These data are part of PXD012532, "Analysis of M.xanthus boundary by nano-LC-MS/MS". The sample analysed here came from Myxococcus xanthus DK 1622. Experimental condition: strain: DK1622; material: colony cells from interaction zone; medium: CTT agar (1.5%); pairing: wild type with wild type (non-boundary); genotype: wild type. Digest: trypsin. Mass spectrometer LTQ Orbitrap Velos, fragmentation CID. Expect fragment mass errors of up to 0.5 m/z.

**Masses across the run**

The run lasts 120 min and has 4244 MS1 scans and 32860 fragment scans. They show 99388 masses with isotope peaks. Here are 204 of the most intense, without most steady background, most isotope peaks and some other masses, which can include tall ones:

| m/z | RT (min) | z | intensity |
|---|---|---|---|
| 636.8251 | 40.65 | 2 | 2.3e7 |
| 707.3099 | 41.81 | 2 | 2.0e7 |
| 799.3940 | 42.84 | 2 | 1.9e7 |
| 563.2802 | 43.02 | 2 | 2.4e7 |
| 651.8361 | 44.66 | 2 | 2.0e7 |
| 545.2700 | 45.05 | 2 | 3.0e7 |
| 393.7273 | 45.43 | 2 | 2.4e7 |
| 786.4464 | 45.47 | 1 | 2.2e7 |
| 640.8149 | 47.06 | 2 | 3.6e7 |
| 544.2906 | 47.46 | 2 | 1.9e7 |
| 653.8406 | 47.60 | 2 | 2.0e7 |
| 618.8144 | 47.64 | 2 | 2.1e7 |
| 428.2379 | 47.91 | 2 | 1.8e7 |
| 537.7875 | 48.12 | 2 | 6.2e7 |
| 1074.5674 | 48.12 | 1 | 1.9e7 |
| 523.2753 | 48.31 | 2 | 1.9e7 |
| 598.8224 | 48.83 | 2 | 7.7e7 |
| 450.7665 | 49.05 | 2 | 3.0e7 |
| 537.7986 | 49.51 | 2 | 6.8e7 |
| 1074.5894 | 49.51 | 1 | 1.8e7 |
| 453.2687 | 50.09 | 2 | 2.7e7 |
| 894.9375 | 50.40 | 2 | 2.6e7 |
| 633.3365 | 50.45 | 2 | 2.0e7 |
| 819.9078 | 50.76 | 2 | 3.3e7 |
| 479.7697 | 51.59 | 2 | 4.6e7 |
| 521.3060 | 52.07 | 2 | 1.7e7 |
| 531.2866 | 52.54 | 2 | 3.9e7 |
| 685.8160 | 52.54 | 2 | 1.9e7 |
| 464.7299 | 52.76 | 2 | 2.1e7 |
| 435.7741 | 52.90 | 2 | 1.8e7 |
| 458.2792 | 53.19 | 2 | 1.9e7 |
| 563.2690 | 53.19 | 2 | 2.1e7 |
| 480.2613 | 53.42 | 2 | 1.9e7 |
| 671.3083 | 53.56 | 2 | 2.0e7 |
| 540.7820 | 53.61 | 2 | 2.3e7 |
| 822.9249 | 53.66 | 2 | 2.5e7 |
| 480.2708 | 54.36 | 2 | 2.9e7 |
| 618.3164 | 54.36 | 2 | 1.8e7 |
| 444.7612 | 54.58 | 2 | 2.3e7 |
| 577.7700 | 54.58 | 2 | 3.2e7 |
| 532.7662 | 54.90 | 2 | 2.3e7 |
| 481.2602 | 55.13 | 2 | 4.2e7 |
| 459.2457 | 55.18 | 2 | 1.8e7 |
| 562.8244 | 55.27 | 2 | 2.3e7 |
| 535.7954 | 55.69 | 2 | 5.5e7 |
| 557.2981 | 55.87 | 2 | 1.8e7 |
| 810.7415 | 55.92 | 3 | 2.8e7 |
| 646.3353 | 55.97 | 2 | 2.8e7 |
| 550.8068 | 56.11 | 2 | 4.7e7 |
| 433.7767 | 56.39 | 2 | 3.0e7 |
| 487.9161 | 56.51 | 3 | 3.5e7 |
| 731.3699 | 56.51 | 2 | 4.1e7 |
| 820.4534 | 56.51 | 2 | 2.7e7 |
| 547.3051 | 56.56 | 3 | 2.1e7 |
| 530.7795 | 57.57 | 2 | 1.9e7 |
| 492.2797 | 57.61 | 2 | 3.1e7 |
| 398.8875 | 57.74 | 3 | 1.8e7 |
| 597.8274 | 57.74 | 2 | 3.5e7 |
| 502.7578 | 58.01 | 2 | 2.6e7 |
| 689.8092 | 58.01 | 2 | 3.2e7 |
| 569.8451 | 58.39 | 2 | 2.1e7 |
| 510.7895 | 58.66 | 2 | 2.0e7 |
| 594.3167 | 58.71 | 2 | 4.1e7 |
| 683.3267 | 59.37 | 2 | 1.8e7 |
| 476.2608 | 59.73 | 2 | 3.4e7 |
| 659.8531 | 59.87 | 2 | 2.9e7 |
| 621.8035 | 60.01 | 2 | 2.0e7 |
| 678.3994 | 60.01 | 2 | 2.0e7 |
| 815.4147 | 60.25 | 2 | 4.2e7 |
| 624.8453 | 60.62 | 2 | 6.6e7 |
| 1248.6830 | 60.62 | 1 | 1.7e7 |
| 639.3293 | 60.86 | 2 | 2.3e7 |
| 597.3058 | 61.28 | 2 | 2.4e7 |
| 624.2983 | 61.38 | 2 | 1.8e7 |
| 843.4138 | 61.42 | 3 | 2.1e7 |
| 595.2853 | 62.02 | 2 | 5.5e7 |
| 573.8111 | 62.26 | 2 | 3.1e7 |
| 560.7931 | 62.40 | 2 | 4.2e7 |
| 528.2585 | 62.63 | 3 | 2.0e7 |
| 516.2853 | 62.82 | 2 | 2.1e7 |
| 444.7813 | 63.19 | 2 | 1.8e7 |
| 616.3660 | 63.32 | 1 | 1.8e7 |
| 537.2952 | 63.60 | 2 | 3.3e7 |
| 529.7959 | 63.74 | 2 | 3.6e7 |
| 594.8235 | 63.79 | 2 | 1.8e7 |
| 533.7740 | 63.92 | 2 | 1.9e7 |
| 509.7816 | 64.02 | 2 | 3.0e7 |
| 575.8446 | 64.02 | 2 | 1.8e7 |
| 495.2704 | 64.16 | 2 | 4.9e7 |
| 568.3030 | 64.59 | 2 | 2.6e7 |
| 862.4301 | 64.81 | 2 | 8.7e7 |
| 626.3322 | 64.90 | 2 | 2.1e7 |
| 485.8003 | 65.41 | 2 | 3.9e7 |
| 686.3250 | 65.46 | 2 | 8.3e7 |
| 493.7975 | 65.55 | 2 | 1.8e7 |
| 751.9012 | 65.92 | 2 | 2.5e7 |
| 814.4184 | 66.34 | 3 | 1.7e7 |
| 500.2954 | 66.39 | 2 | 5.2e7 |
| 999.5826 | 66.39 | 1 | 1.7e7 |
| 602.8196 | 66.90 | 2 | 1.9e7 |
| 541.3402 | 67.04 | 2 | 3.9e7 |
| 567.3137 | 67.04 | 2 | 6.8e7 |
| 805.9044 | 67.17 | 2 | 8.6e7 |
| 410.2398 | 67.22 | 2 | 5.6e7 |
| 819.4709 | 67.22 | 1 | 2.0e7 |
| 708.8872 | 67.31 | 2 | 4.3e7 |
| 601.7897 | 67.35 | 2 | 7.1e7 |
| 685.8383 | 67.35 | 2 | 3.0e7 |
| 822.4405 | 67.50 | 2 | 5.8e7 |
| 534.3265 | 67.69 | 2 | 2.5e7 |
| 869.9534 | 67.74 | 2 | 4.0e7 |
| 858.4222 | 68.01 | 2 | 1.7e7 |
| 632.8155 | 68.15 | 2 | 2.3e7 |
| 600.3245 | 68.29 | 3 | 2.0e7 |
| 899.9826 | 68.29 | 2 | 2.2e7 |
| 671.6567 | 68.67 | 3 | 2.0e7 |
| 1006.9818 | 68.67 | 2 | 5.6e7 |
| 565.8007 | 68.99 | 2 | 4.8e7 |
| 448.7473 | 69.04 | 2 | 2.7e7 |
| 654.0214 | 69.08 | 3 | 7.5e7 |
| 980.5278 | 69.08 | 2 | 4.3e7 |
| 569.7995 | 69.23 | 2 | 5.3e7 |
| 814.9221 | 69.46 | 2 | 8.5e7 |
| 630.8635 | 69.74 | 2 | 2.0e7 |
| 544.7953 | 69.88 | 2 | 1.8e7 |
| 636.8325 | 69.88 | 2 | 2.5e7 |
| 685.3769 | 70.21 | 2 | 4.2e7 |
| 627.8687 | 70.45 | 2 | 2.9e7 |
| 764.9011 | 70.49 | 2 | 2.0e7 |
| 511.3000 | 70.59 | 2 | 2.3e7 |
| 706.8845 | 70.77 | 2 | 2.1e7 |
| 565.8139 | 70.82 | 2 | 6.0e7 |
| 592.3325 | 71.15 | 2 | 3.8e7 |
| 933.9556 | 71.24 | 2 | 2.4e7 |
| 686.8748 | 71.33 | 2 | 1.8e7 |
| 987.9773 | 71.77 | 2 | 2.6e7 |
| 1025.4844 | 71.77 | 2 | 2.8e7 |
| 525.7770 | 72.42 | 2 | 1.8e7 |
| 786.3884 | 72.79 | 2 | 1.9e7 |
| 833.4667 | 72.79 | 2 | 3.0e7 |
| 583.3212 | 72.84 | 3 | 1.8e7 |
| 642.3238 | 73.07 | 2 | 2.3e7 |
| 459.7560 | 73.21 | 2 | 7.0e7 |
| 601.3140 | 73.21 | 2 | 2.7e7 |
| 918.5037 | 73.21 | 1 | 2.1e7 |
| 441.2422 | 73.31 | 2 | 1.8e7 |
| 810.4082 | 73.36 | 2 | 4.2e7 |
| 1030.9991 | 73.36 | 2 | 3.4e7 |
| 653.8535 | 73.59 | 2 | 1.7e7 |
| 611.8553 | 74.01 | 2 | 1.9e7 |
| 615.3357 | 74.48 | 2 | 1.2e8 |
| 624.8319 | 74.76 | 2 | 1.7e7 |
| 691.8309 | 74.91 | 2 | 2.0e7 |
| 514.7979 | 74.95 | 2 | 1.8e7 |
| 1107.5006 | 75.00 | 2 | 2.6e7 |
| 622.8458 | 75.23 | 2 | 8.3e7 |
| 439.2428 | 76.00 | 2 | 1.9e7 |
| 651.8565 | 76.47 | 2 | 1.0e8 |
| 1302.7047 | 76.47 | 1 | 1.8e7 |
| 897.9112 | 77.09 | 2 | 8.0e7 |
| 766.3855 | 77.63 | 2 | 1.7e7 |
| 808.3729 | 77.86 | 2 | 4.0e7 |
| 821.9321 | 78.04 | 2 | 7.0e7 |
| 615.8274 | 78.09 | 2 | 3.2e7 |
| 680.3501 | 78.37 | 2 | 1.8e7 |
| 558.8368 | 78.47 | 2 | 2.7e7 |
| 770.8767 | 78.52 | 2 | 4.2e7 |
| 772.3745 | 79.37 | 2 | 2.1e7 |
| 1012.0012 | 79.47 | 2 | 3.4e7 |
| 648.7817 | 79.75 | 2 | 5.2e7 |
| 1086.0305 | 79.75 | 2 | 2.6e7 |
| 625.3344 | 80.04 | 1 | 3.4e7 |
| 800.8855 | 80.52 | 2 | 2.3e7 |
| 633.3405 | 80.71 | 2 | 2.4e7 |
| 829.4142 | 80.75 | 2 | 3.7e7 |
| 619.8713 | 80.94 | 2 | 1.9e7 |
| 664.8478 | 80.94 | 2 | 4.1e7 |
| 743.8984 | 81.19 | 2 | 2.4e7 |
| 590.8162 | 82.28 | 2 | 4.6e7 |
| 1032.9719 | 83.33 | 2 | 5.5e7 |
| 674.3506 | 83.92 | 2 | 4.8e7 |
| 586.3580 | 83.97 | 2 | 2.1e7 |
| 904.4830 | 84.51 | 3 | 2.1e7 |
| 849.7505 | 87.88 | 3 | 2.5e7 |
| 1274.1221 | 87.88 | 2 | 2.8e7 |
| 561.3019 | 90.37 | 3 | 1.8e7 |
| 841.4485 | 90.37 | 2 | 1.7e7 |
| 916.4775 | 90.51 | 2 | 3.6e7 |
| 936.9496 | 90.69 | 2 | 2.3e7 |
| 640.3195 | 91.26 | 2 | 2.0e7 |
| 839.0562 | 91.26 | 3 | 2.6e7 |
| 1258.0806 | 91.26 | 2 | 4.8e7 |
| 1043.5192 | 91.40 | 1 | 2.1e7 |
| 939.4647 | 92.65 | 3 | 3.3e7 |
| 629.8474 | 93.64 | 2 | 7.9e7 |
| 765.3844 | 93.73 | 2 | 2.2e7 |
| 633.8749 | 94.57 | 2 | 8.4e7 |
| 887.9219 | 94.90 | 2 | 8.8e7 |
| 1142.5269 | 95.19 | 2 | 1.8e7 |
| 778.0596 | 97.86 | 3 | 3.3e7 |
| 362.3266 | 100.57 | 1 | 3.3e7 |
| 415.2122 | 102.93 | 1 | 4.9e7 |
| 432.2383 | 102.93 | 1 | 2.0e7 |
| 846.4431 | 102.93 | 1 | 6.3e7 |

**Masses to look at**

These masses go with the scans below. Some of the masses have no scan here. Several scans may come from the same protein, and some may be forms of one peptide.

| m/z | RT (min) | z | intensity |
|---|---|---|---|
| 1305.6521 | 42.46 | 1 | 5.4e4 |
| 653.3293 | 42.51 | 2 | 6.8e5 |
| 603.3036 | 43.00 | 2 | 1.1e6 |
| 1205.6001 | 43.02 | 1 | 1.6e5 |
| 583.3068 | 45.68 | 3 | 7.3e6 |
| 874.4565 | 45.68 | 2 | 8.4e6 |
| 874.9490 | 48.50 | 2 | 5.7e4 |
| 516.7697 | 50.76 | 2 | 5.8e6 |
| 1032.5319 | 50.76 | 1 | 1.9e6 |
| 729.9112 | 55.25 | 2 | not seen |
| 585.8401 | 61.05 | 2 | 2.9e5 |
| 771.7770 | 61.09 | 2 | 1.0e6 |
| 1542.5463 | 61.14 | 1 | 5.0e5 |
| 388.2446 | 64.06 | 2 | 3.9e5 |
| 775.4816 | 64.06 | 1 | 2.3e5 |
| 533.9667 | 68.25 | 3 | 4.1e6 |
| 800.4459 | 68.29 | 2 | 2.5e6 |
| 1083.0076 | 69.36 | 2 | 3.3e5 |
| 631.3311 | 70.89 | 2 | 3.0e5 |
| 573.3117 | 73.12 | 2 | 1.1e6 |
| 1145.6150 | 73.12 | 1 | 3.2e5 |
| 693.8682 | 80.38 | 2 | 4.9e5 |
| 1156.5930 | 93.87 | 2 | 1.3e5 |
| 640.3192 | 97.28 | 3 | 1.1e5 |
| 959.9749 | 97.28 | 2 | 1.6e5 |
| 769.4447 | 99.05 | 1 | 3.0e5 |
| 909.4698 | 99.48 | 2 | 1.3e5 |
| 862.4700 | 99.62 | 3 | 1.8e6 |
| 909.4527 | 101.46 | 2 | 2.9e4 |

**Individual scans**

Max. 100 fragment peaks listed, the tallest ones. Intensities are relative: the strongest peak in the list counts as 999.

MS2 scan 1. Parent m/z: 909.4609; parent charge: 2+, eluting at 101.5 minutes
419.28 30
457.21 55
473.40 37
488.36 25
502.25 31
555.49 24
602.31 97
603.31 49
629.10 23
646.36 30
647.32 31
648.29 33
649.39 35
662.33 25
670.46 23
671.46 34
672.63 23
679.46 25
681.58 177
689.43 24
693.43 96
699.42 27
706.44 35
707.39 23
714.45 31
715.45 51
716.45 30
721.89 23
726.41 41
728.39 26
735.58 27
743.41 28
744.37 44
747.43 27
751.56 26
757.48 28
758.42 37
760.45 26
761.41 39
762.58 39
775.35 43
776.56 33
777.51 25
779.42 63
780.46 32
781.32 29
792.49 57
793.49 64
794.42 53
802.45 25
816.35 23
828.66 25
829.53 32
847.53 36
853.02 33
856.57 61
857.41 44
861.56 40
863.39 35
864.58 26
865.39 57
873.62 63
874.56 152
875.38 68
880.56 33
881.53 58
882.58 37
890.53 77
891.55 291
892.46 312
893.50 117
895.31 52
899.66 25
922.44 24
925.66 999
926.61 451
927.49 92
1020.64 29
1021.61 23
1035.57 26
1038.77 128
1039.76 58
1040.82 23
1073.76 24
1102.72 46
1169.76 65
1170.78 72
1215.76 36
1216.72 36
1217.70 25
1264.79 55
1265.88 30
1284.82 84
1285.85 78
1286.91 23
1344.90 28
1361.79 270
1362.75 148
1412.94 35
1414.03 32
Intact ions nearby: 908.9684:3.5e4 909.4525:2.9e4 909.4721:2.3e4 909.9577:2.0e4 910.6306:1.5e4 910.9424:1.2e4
Call: VSSMQDMIPLLEQ[Deamidated]VAR (likely); alternatively VSSMQDMIPLLEQVAR as its M+1 isotope (long shot)
Labelled peaks for the leading candidate: 648.29 is b6, 699.42 is y6-NH3, 716.45 is y6, 761.41 is b7-H2O, 779.42 is b7, 780.46 is b7 13C, 829.53 is y7, 874.56 is b8-H2O, 892.46 is b8, 893.50 is b8 13C, 926.61 is y8, 927.49 is y8 13C, 1102.72 is b10, 1170.78 is y10, 1215.76 is b11

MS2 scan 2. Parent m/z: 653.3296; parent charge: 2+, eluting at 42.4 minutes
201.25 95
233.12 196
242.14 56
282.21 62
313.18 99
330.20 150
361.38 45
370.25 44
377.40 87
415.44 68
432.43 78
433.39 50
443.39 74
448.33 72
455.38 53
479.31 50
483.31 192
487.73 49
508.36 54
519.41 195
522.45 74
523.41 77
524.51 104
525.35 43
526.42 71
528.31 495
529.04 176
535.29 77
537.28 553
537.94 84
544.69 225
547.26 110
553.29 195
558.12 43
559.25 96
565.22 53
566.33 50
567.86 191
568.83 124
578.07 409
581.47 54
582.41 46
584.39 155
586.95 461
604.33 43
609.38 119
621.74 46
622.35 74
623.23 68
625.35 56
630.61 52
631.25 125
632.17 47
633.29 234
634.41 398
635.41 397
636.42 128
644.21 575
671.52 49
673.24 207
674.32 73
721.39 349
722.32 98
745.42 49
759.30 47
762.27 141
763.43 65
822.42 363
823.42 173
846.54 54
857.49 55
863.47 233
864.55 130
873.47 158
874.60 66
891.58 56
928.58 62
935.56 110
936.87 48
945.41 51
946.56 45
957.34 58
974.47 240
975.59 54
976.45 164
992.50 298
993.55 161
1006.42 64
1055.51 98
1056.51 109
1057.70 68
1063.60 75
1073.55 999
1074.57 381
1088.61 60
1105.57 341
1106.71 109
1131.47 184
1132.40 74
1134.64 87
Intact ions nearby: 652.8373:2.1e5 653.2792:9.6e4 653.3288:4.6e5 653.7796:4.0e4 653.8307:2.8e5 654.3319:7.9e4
Call: VTVDKDNTTVVD (near certain)
Labelled peaks: 201.25 is b2, 233.12 is y2, 282.21 is b3-H2O, 526.42 is b5-NH3, 537.28 is b10++, 553.29 is y10++, 586.95 is b11++, 631.25 is y6-NH3, 632.17 is y6-NH3 13C, 644.21 is precursor-H2O++, 745.42 is y7-H2O, 873.47 is b8, 874.60 is b8 13C, 891.58 is y8, 974.47 is b9, 975.59 is b9 13C, 1006.42 is y9, 1055.51 is b10-H2O, 1056.51 is b10-NH3, 1057.70 is b10-NH3 13C, 1073.55 is b10, 1074.57 is b10 13C, 1105.57 is y10, 1106.71 is y10 13C

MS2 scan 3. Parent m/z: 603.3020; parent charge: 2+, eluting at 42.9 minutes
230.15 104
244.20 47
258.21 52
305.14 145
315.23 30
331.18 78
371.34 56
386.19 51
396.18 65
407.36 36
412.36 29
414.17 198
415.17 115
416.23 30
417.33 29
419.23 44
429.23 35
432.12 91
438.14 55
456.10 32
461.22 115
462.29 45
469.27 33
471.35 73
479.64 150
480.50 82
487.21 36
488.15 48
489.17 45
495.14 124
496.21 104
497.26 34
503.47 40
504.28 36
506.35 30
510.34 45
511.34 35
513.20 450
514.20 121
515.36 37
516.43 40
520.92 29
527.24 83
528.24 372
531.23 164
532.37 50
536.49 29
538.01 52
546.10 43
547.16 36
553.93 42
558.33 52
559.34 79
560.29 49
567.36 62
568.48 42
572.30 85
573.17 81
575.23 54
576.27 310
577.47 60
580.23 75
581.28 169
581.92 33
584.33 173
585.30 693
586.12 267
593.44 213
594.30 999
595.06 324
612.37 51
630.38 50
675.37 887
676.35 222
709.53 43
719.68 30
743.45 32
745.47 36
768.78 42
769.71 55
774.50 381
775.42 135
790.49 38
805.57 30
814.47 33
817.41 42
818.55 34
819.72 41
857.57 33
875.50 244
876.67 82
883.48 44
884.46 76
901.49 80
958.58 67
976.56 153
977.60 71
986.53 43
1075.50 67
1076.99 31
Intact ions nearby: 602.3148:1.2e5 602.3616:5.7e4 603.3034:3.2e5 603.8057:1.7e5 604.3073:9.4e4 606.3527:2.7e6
Call: DNTTVVDGVGTK (near certain)
Labelled peaks: 230.15 is b2 or y2-H2O, 305.14 is y3, 331.18 is b3, 414.17 is b4-H2O, 432.12 is b4, 461.22 is y5, 462.29 is y5 13C, 513.20 is b5-H2O, 531.23 is b5, 532.37 is b5 13C, 558.33 is y6-H2O, 576.27 is y6, 594.30 is precursor-H2O++, 612.37 is b6-H2O, 630.38 is b6, 675.37 is y7, 676.35 is y7 13C, 745.47 is b7, 774.50 is y8, 775.42 is y8 13C, 857.57 is y9-H2O, 875.50 is y9, 876.67 is y9 13C, 883.48 is b9-H2O, 884.46 is b9-NH3, 901.49 is b9, 976.56 is y10, 977.60 is y10 13C

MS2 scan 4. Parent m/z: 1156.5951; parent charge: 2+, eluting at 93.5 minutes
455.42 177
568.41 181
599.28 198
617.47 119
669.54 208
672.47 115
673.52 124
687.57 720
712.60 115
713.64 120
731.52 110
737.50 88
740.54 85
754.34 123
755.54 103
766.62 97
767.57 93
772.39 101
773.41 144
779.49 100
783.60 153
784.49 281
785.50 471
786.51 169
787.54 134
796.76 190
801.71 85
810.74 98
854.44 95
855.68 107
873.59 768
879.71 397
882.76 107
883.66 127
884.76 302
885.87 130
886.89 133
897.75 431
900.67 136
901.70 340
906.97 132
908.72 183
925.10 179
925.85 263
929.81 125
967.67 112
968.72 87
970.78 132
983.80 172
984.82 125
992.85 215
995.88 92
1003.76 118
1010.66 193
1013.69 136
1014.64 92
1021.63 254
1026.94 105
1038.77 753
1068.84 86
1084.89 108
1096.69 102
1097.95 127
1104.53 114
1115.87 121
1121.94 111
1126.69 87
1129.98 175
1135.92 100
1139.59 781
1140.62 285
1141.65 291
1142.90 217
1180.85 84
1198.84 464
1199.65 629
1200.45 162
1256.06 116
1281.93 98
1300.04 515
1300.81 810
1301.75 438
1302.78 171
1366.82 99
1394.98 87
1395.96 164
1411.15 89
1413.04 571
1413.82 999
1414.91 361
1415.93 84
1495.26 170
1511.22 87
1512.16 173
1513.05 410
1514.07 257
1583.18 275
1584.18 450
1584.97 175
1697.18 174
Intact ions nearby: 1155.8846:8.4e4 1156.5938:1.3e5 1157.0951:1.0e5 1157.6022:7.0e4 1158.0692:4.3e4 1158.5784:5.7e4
Call: EMLQDIAVLTGGTVVSEDLGHK (near certain)
Labelled peaks: 617.47 is b5, 712.60 is b6-H2O, 713.64 is b6-NH3, 783.60 is b7-H2O, 784.49 is b7-NH3, 785.50 is y7, 786.51 is y7 13C, 801.71 is b7, 882.76 is b8-H2O, 883.66 is b8-NH3, 884.76 is y8, 885.87 is y8 13C, 900.67 is b8, 983.80 is y9, 984.82 is y9 13C, 995.88 is b9-H2O, 1013.69 is b9, 1014.64 is b9 13C, 1026.94 is y20++, 1084.89 is y10, 1096.69 is b10-H2O, 1097.95 is b10-NH3, 1180.85 is y12-H2O, 1198.84 is y12, 1281.93 is y13-H2O, 1300.04 is y13, 1394.98 is y14-H2O, 1395.96 is y14-NH3, 1413.04 is y14, 1512.16 is y15, 1583.18 is y16

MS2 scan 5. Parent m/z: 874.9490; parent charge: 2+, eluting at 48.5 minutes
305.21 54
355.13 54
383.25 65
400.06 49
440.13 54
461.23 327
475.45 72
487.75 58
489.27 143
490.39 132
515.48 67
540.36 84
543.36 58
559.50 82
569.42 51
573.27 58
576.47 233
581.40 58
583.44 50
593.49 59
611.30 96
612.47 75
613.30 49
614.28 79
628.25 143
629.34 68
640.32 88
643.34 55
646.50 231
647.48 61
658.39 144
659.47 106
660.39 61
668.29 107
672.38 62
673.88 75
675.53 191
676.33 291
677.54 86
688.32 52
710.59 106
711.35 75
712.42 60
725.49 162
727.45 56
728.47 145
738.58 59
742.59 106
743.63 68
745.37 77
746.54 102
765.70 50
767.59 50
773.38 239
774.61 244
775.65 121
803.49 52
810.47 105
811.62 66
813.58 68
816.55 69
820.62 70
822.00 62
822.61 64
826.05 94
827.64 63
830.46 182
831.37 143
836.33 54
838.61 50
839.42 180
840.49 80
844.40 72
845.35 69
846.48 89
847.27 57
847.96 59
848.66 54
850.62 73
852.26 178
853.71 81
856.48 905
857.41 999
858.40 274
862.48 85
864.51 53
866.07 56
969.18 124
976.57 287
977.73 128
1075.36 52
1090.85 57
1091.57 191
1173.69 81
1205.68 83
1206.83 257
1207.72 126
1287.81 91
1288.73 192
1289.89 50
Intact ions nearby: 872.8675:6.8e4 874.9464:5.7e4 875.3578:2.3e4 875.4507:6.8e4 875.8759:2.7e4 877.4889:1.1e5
Relative to scan 3, this peptide measures about 543.29 Da heavier. The peaks in common include that scan's y3, y5, y6, y7, y8 and y10. Moved by the same mass: that scan's b6 to 1173.69 (b11 here), b7 to 1288.73 (b12 here).
Call: VTVDKDN[Deamidated]TTVVDGVGTK (very likely)
Labelled peaks: 305.21 is y3, 461.23 is y5, 515.48 is a5, 543.36 is b5, 576.47 is y6, 640.32 is b6-H2O, 658.39 is b6, 675.53 is y7, 725.49 is y14++, 745.37 is a7, 773.38 is b7, 774.61 is y8, 775.65 is y8 13C, 856.48 is b8-H2O, 857.41 is b8-NH3, 858.40 is b8-NH3 13C, 976.57 is y10, 977.73 is y10 13C, 1091.57 is y11, 1173.69 is b11, 1206.83 is y12, 1207.72 is y12 13C, 1288.73 is b12, 1289.89 is b12 13C

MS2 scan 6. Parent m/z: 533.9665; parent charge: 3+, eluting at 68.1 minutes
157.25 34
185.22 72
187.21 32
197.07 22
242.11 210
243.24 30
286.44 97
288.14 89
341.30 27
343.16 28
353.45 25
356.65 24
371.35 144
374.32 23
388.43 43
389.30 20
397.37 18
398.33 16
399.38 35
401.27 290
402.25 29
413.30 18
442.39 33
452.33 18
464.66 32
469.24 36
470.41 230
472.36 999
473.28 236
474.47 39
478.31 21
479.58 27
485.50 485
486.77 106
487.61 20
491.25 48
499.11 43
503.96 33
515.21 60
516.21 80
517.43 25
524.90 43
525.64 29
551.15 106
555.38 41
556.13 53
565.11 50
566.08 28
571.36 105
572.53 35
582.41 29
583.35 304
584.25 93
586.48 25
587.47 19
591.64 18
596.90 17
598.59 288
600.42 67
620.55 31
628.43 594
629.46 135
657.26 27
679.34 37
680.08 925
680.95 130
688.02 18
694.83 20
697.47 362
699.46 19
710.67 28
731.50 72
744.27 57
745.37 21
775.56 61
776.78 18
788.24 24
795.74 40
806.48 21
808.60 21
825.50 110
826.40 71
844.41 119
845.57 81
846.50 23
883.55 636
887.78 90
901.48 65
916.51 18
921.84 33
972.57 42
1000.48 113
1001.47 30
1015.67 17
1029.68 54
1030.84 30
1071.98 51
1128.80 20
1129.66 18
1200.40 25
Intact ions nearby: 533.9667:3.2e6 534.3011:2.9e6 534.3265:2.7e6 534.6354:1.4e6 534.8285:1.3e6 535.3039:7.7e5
Call: LKPGGEQDFGVAIIR (near certain)
Labelled peaks: 242.11 is b2, 286.44 is y5++, 288.14 is y2, 401.27 is y3, 402.25 is y3 13C, 472.36 is y4, 473.28 is y4 13C, 486.77 is b9++, 515.21 is b10++, 571.36 is y5, 572.53 is y5 13C, 582.41 is b6, 600.42 is b12++, 628.43 is y6, 629.46 is y6 13C, 680.08 is y13++, 775.56 is y7, 825.50 is b8, 826.40 is b8 13C, 972.57 is b9

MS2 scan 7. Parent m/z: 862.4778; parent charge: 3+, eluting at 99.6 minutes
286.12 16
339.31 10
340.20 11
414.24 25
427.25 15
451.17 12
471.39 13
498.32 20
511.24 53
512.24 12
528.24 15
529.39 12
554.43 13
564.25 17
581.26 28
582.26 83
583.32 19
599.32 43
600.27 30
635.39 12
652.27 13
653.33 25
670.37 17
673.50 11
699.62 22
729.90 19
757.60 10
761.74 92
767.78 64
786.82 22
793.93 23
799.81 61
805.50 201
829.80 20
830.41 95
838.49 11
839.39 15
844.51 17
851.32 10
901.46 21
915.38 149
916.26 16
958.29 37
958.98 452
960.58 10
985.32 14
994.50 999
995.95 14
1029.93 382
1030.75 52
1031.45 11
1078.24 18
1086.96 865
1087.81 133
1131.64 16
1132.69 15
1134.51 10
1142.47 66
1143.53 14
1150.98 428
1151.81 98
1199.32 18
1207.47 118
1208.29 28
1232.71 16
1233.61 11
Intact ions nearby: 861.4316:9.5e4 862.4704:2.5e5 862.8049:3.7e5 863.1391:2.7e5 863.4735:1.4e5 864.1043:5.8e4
Call: TALQNAASVASLLLTTEAMVAERPK (very likely)
Labelled peaks: 414.24 is b4, 581.26 is b6-H2O, 582.26 is b6-NH3 or y5-H2O, 599.32 is b6, 653.33 is b7-NH3, 761.74 is y22-H2O+++ or y22-NH3+++, 805.50 is y23+++, 830.41 is y7, 901.46 is y8, 915.38 is y17++, 958.98 is y18++, 994.50 is y19++, 1029.93 is y20++, 1086.96 is y21++, 1150.98 is y22++, 1207.47 is y23++

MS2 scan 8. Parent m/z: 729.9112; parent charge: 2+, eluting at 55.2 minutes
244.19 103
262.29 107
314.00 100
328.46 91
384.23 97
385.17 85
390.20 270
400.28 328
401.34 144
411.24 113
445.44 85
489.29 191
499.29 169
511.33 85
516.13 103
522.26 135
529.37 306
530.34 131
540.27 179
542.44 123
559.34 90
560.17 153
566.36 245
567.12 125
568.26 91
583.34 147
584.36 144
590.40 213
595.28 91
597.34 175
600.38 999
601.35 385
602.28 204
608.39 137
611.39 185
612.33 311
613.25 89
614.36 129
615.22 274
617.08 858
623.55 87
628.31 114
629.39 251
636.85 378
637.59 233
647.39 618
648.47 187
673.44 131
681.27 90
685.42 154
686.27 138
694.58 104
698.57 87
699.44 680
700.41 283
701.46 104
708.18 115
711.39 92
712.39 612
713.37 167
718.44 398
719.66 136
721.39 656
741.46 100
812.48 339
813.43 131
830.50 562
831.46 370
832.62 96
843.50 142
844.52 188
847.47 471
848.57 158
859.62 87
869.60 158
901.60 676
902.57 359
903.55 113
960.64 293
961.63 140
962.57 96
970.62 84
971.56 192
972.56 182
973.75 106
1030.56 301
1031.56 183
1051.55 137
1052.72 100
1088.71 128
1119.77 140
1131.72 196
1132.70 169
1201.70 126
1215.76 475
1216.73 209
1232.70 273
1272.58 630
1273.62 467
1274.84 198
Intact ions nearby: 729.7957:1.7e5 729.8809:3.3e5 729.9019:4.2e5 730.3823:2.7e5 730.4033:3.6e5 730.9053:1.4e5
Call: LLTTEAMVAERPK (very likely)
Labelled peaks: 244.19 is y2, 400.28 is y3, 411.24 is b4-H2O, 511.33 is y4-H2O, 529.37 is y4, 540.27 is b5-H2O, 566.36 is y10++, 583.34 is y5-NH3, 600.38 is y5, 601.35 is y5 13C, 611.39 is b6-H2O, 617.08 is y11++, 629.39 is b6, 673.44 is y12++, 699.44 is y6, 700.41 is y6 13C, 721.39 is precursor-H2O++, 830.50 is y7, 831.46 is y7 13C, 901.60 is y8, 902.57 is y8 13C, 1030.56 is y9, 1031.56 is y9 13C, 1131.72 is y10, 1132.70 is y10 13C, 1215.76 is b11, 1216.73 is b11 13C, 1232.70 is y11

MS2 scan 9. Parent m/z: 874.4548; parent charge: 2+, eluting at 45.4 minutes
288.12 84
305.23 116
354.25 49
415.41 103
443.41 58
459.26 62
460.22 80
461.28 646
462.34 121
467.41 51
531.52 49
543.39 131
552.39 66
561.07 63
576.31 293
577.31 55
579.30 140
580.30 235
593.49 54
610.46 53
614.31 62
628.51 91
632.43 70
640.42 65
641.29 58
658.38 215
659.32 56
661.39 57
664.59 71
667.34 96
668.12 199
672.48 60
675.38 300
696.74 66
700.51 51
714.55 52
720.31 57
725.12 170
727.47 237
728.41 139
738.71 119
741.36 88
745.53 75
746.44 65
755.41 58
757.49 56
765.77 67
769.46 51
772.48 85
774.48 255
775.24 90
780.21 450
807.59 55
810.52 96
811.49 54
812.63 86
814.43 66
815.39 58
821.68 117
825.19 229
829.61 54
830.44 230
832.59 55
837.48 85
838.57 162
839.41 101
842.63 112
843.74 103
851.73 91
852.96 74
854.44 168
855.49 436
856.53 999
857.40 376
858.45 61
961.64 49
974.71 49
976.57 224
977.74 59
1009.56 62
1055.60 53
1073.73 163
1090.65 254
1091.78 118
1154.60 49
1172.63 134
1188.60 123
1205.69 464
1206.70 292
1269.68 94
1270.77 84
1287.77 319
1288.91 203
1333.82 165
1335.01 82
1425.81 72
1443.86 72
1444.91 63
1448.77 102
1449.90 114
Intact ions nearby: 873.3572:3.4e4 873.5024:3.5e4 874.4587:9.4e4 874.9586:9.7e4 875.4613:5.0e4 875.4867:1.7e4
Against scan 5, the neutral mass is about 0.99 Da lighter. Shared peaks include scan 5's b6, y3, y5, y6, y7, y8, y10 and y14++.
Call: VTVDKDNTTVVDGVGTK (near certain)
Labelled peaks: 288.12 is y3-NH3, 305.23 is y3, 415.41 is b4, 461.28 is y5, 462.34 is y5 13C, 543.39 is b5, 576.31 is y6, 577.31 is y6 13C, 640.42 is b6-H2O, 658.38 is b6, 659.32 is b6 13C, 667.34 is y13++, 675.38 is y7, 725.12 is y14++, 755.41 is b7-NH3, 757.49 is y8-NH3, 772.48 is b7, 774.48 is y8, 825.19 is y16++, 855.49 is b8-H2O, 856.53 is b8-NH3, 857.40 is b8-NH3 13C, 976.57 is y10, 977.74 is y10 13C, 1055.60 is b10-H2O, 1090.65 is y11, 1091.78 is y11 13C, 1154.60 is b11-H2O, 1172.63 is b11, 1188.60 is y12-NH3, 1205.69 is y12, 1206.70 is y12 13C, 1269.68 is b12-H2O, 1270.77 is b12-H2O 13C, 1287.77 is b12, 1288.91 is b12 13C, 1333.82 is y13, 1335.01 is y13 13C, 1425.81 is b14-H2O, 1443.86 is b14, 1444.91 is b14 13C, 1448.77 is y14, 1449.90 is y14 13C

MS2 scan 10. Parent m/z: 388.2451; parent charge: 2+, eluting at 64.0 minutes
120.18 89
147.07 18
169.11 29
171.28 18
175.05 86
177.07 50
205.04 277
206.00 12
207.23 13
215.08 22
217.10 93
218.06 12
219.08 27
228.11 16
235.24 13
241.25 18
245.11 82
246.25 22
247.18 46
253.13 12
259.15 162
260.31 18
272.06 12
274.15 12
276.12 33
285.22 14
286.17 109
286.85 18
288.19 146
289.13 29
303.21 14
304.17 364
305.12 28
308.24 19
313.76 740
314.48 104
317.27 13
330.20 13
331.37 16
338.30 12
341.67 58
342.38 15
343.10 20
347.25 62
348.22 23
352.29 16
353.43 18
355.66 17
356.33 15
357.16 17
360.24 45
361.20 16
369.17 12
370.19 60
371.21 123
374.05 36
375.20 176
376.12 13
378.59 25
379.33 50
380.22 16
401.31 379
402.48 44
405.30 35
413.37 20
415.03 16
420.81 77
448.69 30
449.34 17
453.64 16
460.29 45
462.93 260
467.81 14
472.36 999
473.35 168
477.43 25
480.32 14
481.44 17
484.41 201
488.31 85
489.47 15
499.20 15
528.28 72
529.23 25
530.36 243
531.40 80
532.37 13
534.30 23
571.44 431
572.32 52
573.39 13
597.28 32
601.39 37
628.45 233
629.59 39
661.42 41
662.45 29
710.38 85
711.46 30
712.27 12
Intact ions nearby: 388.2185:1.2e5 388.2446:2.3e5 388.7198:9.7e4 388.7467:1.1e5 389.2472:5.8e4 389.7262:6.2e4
Against scan 6, this peptide measures about 824.40 Da lighter. The peaks in common include that scan's y2, y3, y4, y5 and y6.
Call: FGVAIIR (near certain)
Labelled peaks: 175.05 is y1, 177.07 is a2, 205.04 is b2, 276.12 is a3, 286.17 is b3-H2O, 288.19 is y2, 304.17 is b3, 347.25 is a4, 375.20 is b4, 376.12 is b4 13C, 401.31 is y3, 402.48 is y3 13C, 460.29 is a5, 472.36 is y4, 473.35 is y4 13C, 488.31 is b5, 489.47 is b5 13C, 571.44 is y5, 572.32 is y5 13C, 601.39 is b6, 628.45 is y6, 629.59 is y6 13C

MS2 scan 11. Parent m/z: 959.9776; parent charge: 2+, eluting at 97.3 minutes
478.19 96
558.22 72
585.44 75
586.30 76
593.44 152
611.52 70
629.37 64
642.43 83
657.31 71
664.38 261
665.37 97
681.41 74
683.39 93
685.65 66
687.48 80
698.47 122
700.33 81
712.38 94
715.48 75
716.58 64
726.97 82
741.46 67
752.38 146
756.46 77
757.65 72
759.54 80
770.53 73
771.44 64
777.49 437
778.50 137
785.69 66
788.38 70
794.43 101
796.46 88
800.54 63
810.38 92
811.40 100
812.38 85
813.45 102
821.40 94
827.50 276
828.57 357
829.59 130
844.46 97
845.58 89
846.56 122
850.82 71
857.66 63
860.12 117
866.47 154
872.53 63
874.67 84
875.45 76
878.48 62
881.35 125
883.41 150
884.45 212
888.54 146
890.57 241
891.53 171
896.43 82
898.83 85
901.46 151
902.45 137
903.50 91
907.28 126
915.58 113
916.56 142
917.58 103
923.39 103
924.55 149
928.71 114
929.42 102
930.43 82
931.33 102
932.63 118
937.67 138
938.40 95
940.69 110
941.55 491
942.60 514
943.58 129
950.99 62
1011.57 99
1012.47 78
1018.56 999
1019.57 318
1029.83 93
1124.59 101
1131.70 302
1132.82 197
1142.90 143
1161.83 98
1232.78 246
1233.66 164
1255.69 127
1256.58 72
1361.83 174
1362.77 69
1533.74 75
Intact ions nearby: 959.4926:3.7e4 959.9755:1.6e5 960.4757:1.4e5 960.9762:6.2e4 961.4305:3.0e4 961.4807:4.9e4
Call: ISANGDETIGAIIADAMEK (near certain)
Labelled peaks: 478.19 is y4, 558.22 is b6, 593.44 is y5, 664.38 is y6, 665.37 is y6 13C, 681.41 is y13++, 687.48 is b7, 770.53 is b8-H2O, 777.49 is y7, 778.50 is y7 13C, 788.38 is b8, 860.12 is y17++, 872.53 is y8-H2O, 884.45 is b9-NH3, 890.57 is y8, 891.53 is y8 13C, 901.46 is b9, 941.55 is b10-NH3, 950.99 is precursor-H2O++, 1011.57 is b11-H2O, 1018.56 is y10, 1019.57 is y10 13C, 1124.59 is b12-H2O, 1131.70 is y11, 1132.82 is y11 13C, 1232.78 is y12, 1233.66 is y12 13C, 1255.69 is b13, 1256.58 is b13 13C, 1361.83 is y13, 1362.77 is y13 13C, 1533.74 is y15

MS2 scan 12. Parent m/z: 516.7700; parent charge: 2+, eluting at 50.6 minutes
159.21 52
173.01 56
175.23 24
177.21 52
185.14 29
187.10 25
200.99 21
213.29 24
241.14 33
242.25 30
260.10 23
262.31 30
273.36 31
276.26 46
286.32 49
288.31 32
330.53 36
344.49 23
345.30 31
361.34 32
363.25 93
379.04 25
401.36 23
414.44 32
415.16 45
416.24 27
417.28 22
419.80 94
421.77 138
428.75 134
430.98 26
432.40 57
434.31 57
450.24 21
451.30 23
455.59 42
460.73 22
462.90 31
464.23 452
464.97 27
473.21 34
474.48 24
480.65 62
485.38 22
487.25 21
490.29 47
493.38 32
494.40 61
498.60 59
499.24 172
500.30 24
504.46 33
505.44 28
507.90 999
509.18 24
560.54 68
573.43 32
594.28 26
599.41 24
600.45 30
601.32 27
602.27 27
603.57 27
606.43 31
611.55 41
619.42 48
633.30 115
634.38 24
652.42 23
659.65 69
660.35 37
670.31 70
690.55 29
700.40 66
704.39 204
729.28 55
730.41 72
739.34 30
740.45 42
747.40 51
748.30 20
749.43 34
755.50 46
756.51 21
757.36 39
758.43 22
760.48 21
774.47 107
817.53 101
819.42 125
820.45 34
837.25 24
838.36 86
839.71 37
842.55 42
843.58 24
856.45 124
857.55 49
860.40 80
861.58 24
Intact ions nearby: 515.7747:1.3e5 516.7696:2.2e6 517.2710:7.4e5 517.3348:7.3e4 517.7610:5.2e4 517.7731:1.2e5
Call: TALQNAASVAS (near certain)
Labelled peaks: 173.01 is b2, 363.25 is y4, 434.31 is y5, 487.25 is y6-H2O, 507.90 is precursor-H2O++, 599.41 is b6, 602.27 is y7-NH3, 670.31 is b7, 739.34 is b8-H2O, 747.40 is y8, 748.30 is y8 13C, 757.36 is b8, 758.43 is b8 13C, 838.36 is b9-H2O, 856.45 is b9, 857.55 is b9 13C, 860.40 is y9, 861.58 is y9 13C

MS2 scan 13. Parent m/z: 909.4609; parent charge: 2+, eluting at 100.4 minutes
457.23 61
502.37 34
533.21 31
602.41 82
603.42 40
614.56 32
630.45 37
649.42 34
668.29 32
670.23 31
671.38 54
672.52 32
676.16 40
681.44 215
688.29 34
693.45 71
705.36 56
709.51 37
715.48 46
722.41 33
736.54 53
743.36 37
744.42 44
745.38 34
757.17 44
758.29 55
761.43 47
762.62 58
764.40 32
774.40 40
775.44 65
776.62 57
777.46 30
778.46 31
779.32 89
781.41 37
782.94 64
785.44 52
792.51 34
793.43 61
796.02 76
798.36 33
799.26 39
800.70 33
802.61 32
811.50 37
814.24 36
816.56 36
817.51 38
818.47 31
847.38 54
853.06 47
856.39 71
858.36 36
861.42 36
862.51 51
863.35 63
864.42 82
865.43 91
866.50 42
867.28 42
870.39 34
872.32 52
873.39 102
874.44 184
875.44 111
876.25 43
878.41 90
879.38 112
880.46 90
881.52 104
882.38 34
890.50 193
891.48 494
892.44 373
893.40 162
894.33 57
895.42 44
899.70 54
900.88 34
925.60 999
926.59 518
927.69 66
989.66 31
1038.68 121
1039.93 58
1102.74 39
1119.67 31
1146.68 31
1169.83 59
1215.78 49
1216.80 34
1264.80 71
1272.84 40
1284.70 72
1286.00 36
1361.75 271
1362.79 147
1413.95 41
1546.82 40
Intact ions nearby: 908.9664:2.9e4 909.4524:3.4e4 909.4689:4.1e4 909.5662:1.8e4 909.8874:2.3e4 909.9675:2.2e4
Call: VSSMQDMIPLLEQVAR as its M+1 isotope (likely); alternatively VSSMQ[Deamidated]DMIPLLEQVAR (long shot); alternatively VSSMQDMIPLLEQ[Deamidated]VAR (long shot)
Labelled peaks for the leading candidate: 533.21 is b5, 602.41 is y5, 603.42 is y5 13C, 715.48 is y6, 761.43 is b7-H2O, 779.32 is b7, 811.50 is y7-NH3, 864.42 is a8, 874.44 is b8-H2O, 925.60 is y8, 926.59 is y8 13C, 1038.68 is y9, 1215.78 is b11, 1216.80 is b11 13C, 1284.70 is y11

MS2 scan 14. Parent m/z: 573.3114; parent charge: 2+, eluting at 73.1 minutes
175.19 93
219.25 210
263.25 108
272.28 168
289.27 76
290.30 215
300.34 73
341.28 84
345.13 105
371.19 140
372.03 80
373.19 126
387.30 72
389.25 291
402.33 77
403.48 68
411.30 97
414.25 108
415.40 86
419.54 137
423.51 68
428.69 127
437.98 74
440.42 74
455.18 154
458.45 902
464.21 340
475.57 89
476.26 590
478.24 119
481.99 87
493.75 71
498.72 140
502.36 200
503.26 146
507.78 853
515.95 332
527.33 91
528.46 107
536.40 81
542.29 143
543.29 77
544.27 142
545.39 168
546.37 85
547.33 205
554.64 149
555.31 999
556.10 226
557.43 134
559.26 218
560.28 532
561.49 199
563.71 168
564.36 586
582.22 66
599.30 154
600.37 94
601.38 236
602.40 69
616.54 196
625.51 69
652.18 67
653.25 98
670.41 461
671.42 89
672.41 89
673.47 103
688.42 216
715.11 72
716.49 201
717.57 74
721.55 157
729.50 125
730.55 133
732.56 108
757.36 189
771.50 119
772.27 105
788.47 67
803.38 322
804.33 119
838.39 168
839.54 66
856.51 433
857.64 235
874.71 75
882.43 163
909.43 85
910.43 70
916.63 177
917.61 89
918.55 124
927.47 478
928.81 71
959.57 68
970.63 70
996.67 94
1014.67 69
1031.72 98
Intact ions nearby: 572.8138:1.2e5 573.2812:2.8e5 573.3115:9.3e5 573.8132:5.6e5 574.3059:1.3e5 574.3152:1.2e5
Against scan 12, this peptide measures about 113.08 Da heavier. The peaks in common include scan 12's b6, b7, b8 and b9. Shifted by that mass: that scan's y4 to 476.26 (y5 here), y5 to 547.33 (y6 here).
Call: TALQNAASVASL (near certain)
Labelled peaks: 219.25 is y2, 290.30 is y3, 389.25 is y4, 414.25 is b4, 476.26 is y5, 528.46 is b5, 547.33 is y6, 564.36 is precursor-H2O++, 599.30 is b6, 670.41 is b7, 671.42 is b7 13C, 732.56 is y8, 757.36 is b8, 856.51 is b9, 857.64 is b9 13C, 927.47 is b10, 1014.67 is b11

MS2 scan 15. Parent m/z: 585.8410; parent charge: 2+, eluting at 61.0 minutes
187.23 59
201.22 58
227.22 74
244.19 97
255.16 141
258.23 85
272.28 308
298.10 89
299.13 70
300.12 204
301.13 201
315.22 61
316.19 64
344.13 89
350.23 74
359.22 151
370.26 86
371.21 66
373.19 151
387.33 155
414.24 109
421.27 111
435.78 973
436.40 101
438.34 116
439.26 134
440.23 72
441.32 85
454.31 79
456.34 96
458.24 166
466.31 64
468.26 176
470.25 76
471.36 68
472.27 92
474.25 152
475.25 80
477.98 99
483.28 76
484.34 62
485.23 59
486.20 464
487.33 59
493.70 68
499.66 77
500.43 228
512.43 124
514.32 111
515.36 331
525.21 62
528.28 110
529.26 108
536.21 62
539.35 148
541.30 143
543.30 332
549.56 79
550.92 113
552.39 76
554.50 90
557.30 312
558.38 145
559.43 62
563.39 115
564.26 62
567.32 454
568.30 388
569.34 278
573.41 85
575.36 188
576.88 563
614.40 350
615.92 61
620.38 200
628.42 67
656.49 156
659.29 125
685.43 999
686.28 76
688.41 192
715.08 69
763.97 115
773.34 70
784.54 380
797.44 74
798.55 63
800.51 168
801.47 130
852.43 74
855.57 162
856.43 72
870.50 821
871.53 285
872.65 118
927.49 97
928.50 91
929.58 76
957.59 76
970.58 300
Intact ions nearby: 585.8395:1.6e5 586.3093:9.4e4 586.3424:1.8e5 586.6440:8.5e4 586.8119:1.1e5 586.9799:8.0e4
Call: LSDAVAVTLGPK (near certain)
Labelled peaks: 201.22 is b2, 227.22 is y2-NH3, 244.19 is y2, 298.10 is b3-H2O, 316.19 is b3, 359.22 is a4, 387.33 is b4, 414.24 is y4, 458.24 is a5, 468.26 is b5-H2O, 486.20 is b5, 487.33 is b5 13C, 515.36 is y5, 539.35 is b6-H2O, 557.30 is b6, 558.38 is b6 13C, 576.88 is precursor-H2O++, 614.40 is y6, 628.42 is a7, 656.49 is b7, 685.43 is y7, 686.28 is y7 13C, 784.54 is y8, 852.43 is b9-H2O, 855.57 is y9, 856.43 is y9 13C, 870.50 is b9, 871.53 is b9 13C, 927.49 is b10, 970.58 is y10

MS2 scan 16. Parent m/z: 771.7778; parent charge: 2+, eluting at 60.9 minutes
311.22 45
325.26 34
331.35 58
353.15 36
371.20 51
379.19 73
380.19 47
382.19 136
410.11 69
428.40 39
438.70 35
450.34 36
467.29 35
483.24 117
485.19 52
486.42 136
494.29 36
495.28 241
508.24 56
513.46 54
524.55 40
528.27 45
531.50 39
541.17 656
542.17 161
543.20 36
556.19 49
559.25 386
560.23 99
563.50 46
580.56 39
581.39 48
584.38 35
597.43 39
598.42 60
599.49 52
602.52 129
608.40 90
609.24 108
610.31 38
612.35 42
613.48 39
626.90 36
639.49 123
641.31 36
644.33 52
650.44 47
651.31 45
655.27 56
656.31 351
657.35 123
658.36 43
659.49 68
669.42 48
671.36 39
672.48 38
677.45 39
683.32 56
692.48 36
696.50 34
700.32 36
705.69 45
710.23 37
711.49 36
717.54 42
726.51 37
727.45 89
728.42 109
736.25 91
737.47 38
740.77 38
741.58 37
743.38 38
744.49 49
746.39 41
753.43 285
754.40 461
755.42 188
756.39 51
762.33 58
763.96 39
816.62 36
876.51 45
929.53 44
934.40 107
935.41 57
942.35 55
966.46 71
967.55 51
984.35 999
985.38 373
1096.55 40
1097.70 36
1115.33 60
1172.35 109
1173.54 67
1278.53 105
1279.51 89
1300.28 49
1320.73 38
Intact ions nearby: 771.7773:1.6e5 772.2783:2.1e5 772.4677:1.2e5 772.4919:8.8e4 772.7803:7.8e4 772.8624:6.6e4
Call: GGGAGAGMPDYGGDDMD (near certain)
Labelled peaks: 353.15 is b6-H2O, 371.20 is b6, 410.11 is b7-H2O, 495.28 is y4, 541.17 is b8-H2O, 542.17 is b8-H2O 13C, 559.25 is b8, 560.23 is b8 13C, 609.24 is y6, 610.31 is y6 13C, 656.31 is b9, 657.35 is b9 13C, 743.38 is a10, 753.43 is b10-H2O, 934.40 is b11, 935.41 is b11 13C, 984.35 is y9, 985.38 is y9 13C, 1115.33 is y10, 1172.35 is y11, 1173.54 is y11 13C, 1278.53 is b15, 1279.51 is b15 13C

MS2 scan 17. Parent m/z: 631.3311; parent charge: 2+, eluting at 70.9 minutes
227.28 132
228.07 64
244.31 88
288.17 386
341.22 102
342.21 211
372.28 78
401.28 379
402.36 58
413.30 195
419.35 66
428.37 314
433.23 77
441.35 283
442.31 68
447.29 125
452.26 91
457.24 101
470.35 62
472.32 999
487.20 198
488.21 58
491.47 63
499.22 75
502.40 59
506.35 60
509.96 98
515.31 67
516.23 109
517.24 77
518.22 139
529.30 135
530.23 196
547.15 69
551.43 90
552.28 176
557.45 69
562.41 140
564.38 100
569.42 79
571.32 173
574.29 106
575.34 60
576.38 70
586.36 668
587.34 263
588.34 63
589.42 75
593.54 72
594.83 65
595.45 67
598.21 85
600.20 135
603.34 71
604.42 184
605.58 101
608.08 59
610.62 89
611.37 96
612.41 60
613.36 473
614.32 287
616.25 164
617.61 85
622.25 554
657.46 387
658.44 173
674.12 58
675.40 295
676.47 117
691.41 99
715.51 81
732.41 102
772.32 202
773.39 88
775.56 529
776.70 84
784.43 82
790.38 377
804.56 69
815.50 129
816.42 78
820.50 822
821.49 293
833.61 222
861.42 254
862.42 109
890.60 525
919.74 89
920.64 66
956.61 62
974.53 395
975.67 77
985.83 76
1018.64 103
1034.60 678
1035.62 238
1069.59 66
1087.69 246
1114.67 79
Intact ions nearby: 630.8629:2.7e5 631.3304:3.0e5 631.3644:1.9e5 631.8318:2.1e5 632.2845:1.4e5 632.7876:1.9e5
Compared with scan 6, this peptide measures about 338.23 Da lighter. Recurring here: that scan's y2, y3, y4, y5 and y7. Shifted by that mass: scan 6's b8 to 487.20 (b5 here).
Call: GGEQDFGVAIIR (near certain)
Labelled peaks: 288.17 is y2, 372.28 is b4, 401.28 is y3, 402.36 is y3 13C, 472.32 is y4, 487.20 is b5, 488.21 is b5 13C, 509.96 is y9++, 571.32 is y5, 616.25 is b6-H2O, 622.25 is precursor-H2O++, 691.41 is b7, 772.32 is b8-H2O, 775.56 is y7, 776.70 is y7 13C, 790.38 is b8, 861.42 is b9, 862.42 is b9 13C, 890.60 is y8, 956.61 is b10-H2O, 974.53 is b10, 975.67 is b10 13C, 1018.64 is y9, 1069.59 is b11-H2O, 1087.69 is b11

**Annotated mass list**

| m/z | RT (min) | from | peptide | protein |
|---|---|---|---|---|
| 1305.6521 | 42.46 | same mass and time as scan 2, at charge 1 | VTVDKDNTTVVD | groEL1 |
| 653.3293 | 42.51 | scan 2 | VTVDKDNTTVVD | groEL1 |
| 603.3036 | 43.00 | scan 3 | DNTTVVDGVGTK | groEL1 |
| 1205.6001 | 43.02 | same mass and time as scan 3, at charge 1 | DNTTVVDGVGTK | groEL1 |
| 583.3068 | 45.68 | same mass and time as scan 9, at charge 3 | VTVDKDNTTVVDGVGTK | groEL1 |
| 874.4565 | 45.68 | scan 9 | VTVDKDNTTVVDGVGTK | groEL1 |
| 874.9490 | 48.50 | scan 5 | VTVDKDN[Deamidated]TTVVDGVGTK | groEL1 |
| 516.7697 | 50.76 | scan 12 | TALQNAASVAS | groEL1 |
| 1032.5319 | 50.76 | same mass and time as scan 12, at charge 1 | TALQNAASVAS | groEL1 |
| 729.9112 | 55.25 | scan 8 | LLTTEAMVAERPK | groEL1 |
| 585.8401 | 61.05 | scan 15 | LSDAVAVTLGPK | groEL1 |
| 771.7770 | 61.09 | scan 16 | GGGAGAGMPDYGGDDMD | groEL1 |
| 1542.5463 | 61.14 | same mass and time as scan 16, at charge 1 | GGGAGAGMPDYGGDDMD | groEL1 |
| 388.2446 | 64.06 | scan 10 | FGVAIIR | groEL1 |
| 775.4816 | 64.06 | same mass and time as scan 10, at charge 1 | FGVAIIR | groEL1 |
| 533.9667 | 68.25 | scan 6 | LKPGGEQDFGVAIIR | groEL1 |
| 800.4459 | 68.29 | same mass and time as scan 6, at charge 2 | LKPGGEQDFGVAIIR | groEL1 |
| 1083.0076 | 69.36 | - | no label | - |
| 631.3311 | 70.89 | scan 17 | GGEQDFGVAIIR | groEL1 |
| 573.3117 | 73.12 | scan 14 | TALQNAASVASL | groEL1 |
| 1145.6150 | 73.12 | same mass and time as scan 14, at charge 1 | TALQNAASVASL | groEL1 |
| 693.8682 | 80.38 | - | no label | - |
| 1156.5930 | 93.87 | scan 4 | EMLQDIAVLTGGTVVSEDLGHK | groEL1 |
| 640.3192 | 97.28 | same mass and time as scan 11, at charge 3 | ISANGDETIGAIIADAMEK | groEL1 |
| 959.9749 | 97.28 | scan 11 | ISANGDETIGAIIADAMEK | groEL1 |
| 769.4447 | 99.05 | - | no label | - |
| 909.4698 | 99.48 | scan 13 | VSSMQDMIPLLEQVAR as its M+1 isotope (modification uncertain) | groEL1 |
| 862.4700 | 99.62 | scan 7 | TALQNAASVASLLLTTEAMVAERPK | groEL1 |
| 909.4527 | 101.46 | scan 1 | VSSMQDMIPLLEQ[Deamidated]VAR (modification uncertain) | groEL1 |

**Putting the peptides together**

- Scans 1, 2, 3, 4, 5, 6, 7, 8, 9, 10, 11, 12, 13, 14, 15, 16 and 17: 15 peptides of Chaperonin GroEL 1 (groEL1, Q1D3Y5). These scans cover residues 23-34, 150-168, 227-242, 287-308, 323-339, 429-443, 501-525 and 530-546 of its 547 residues.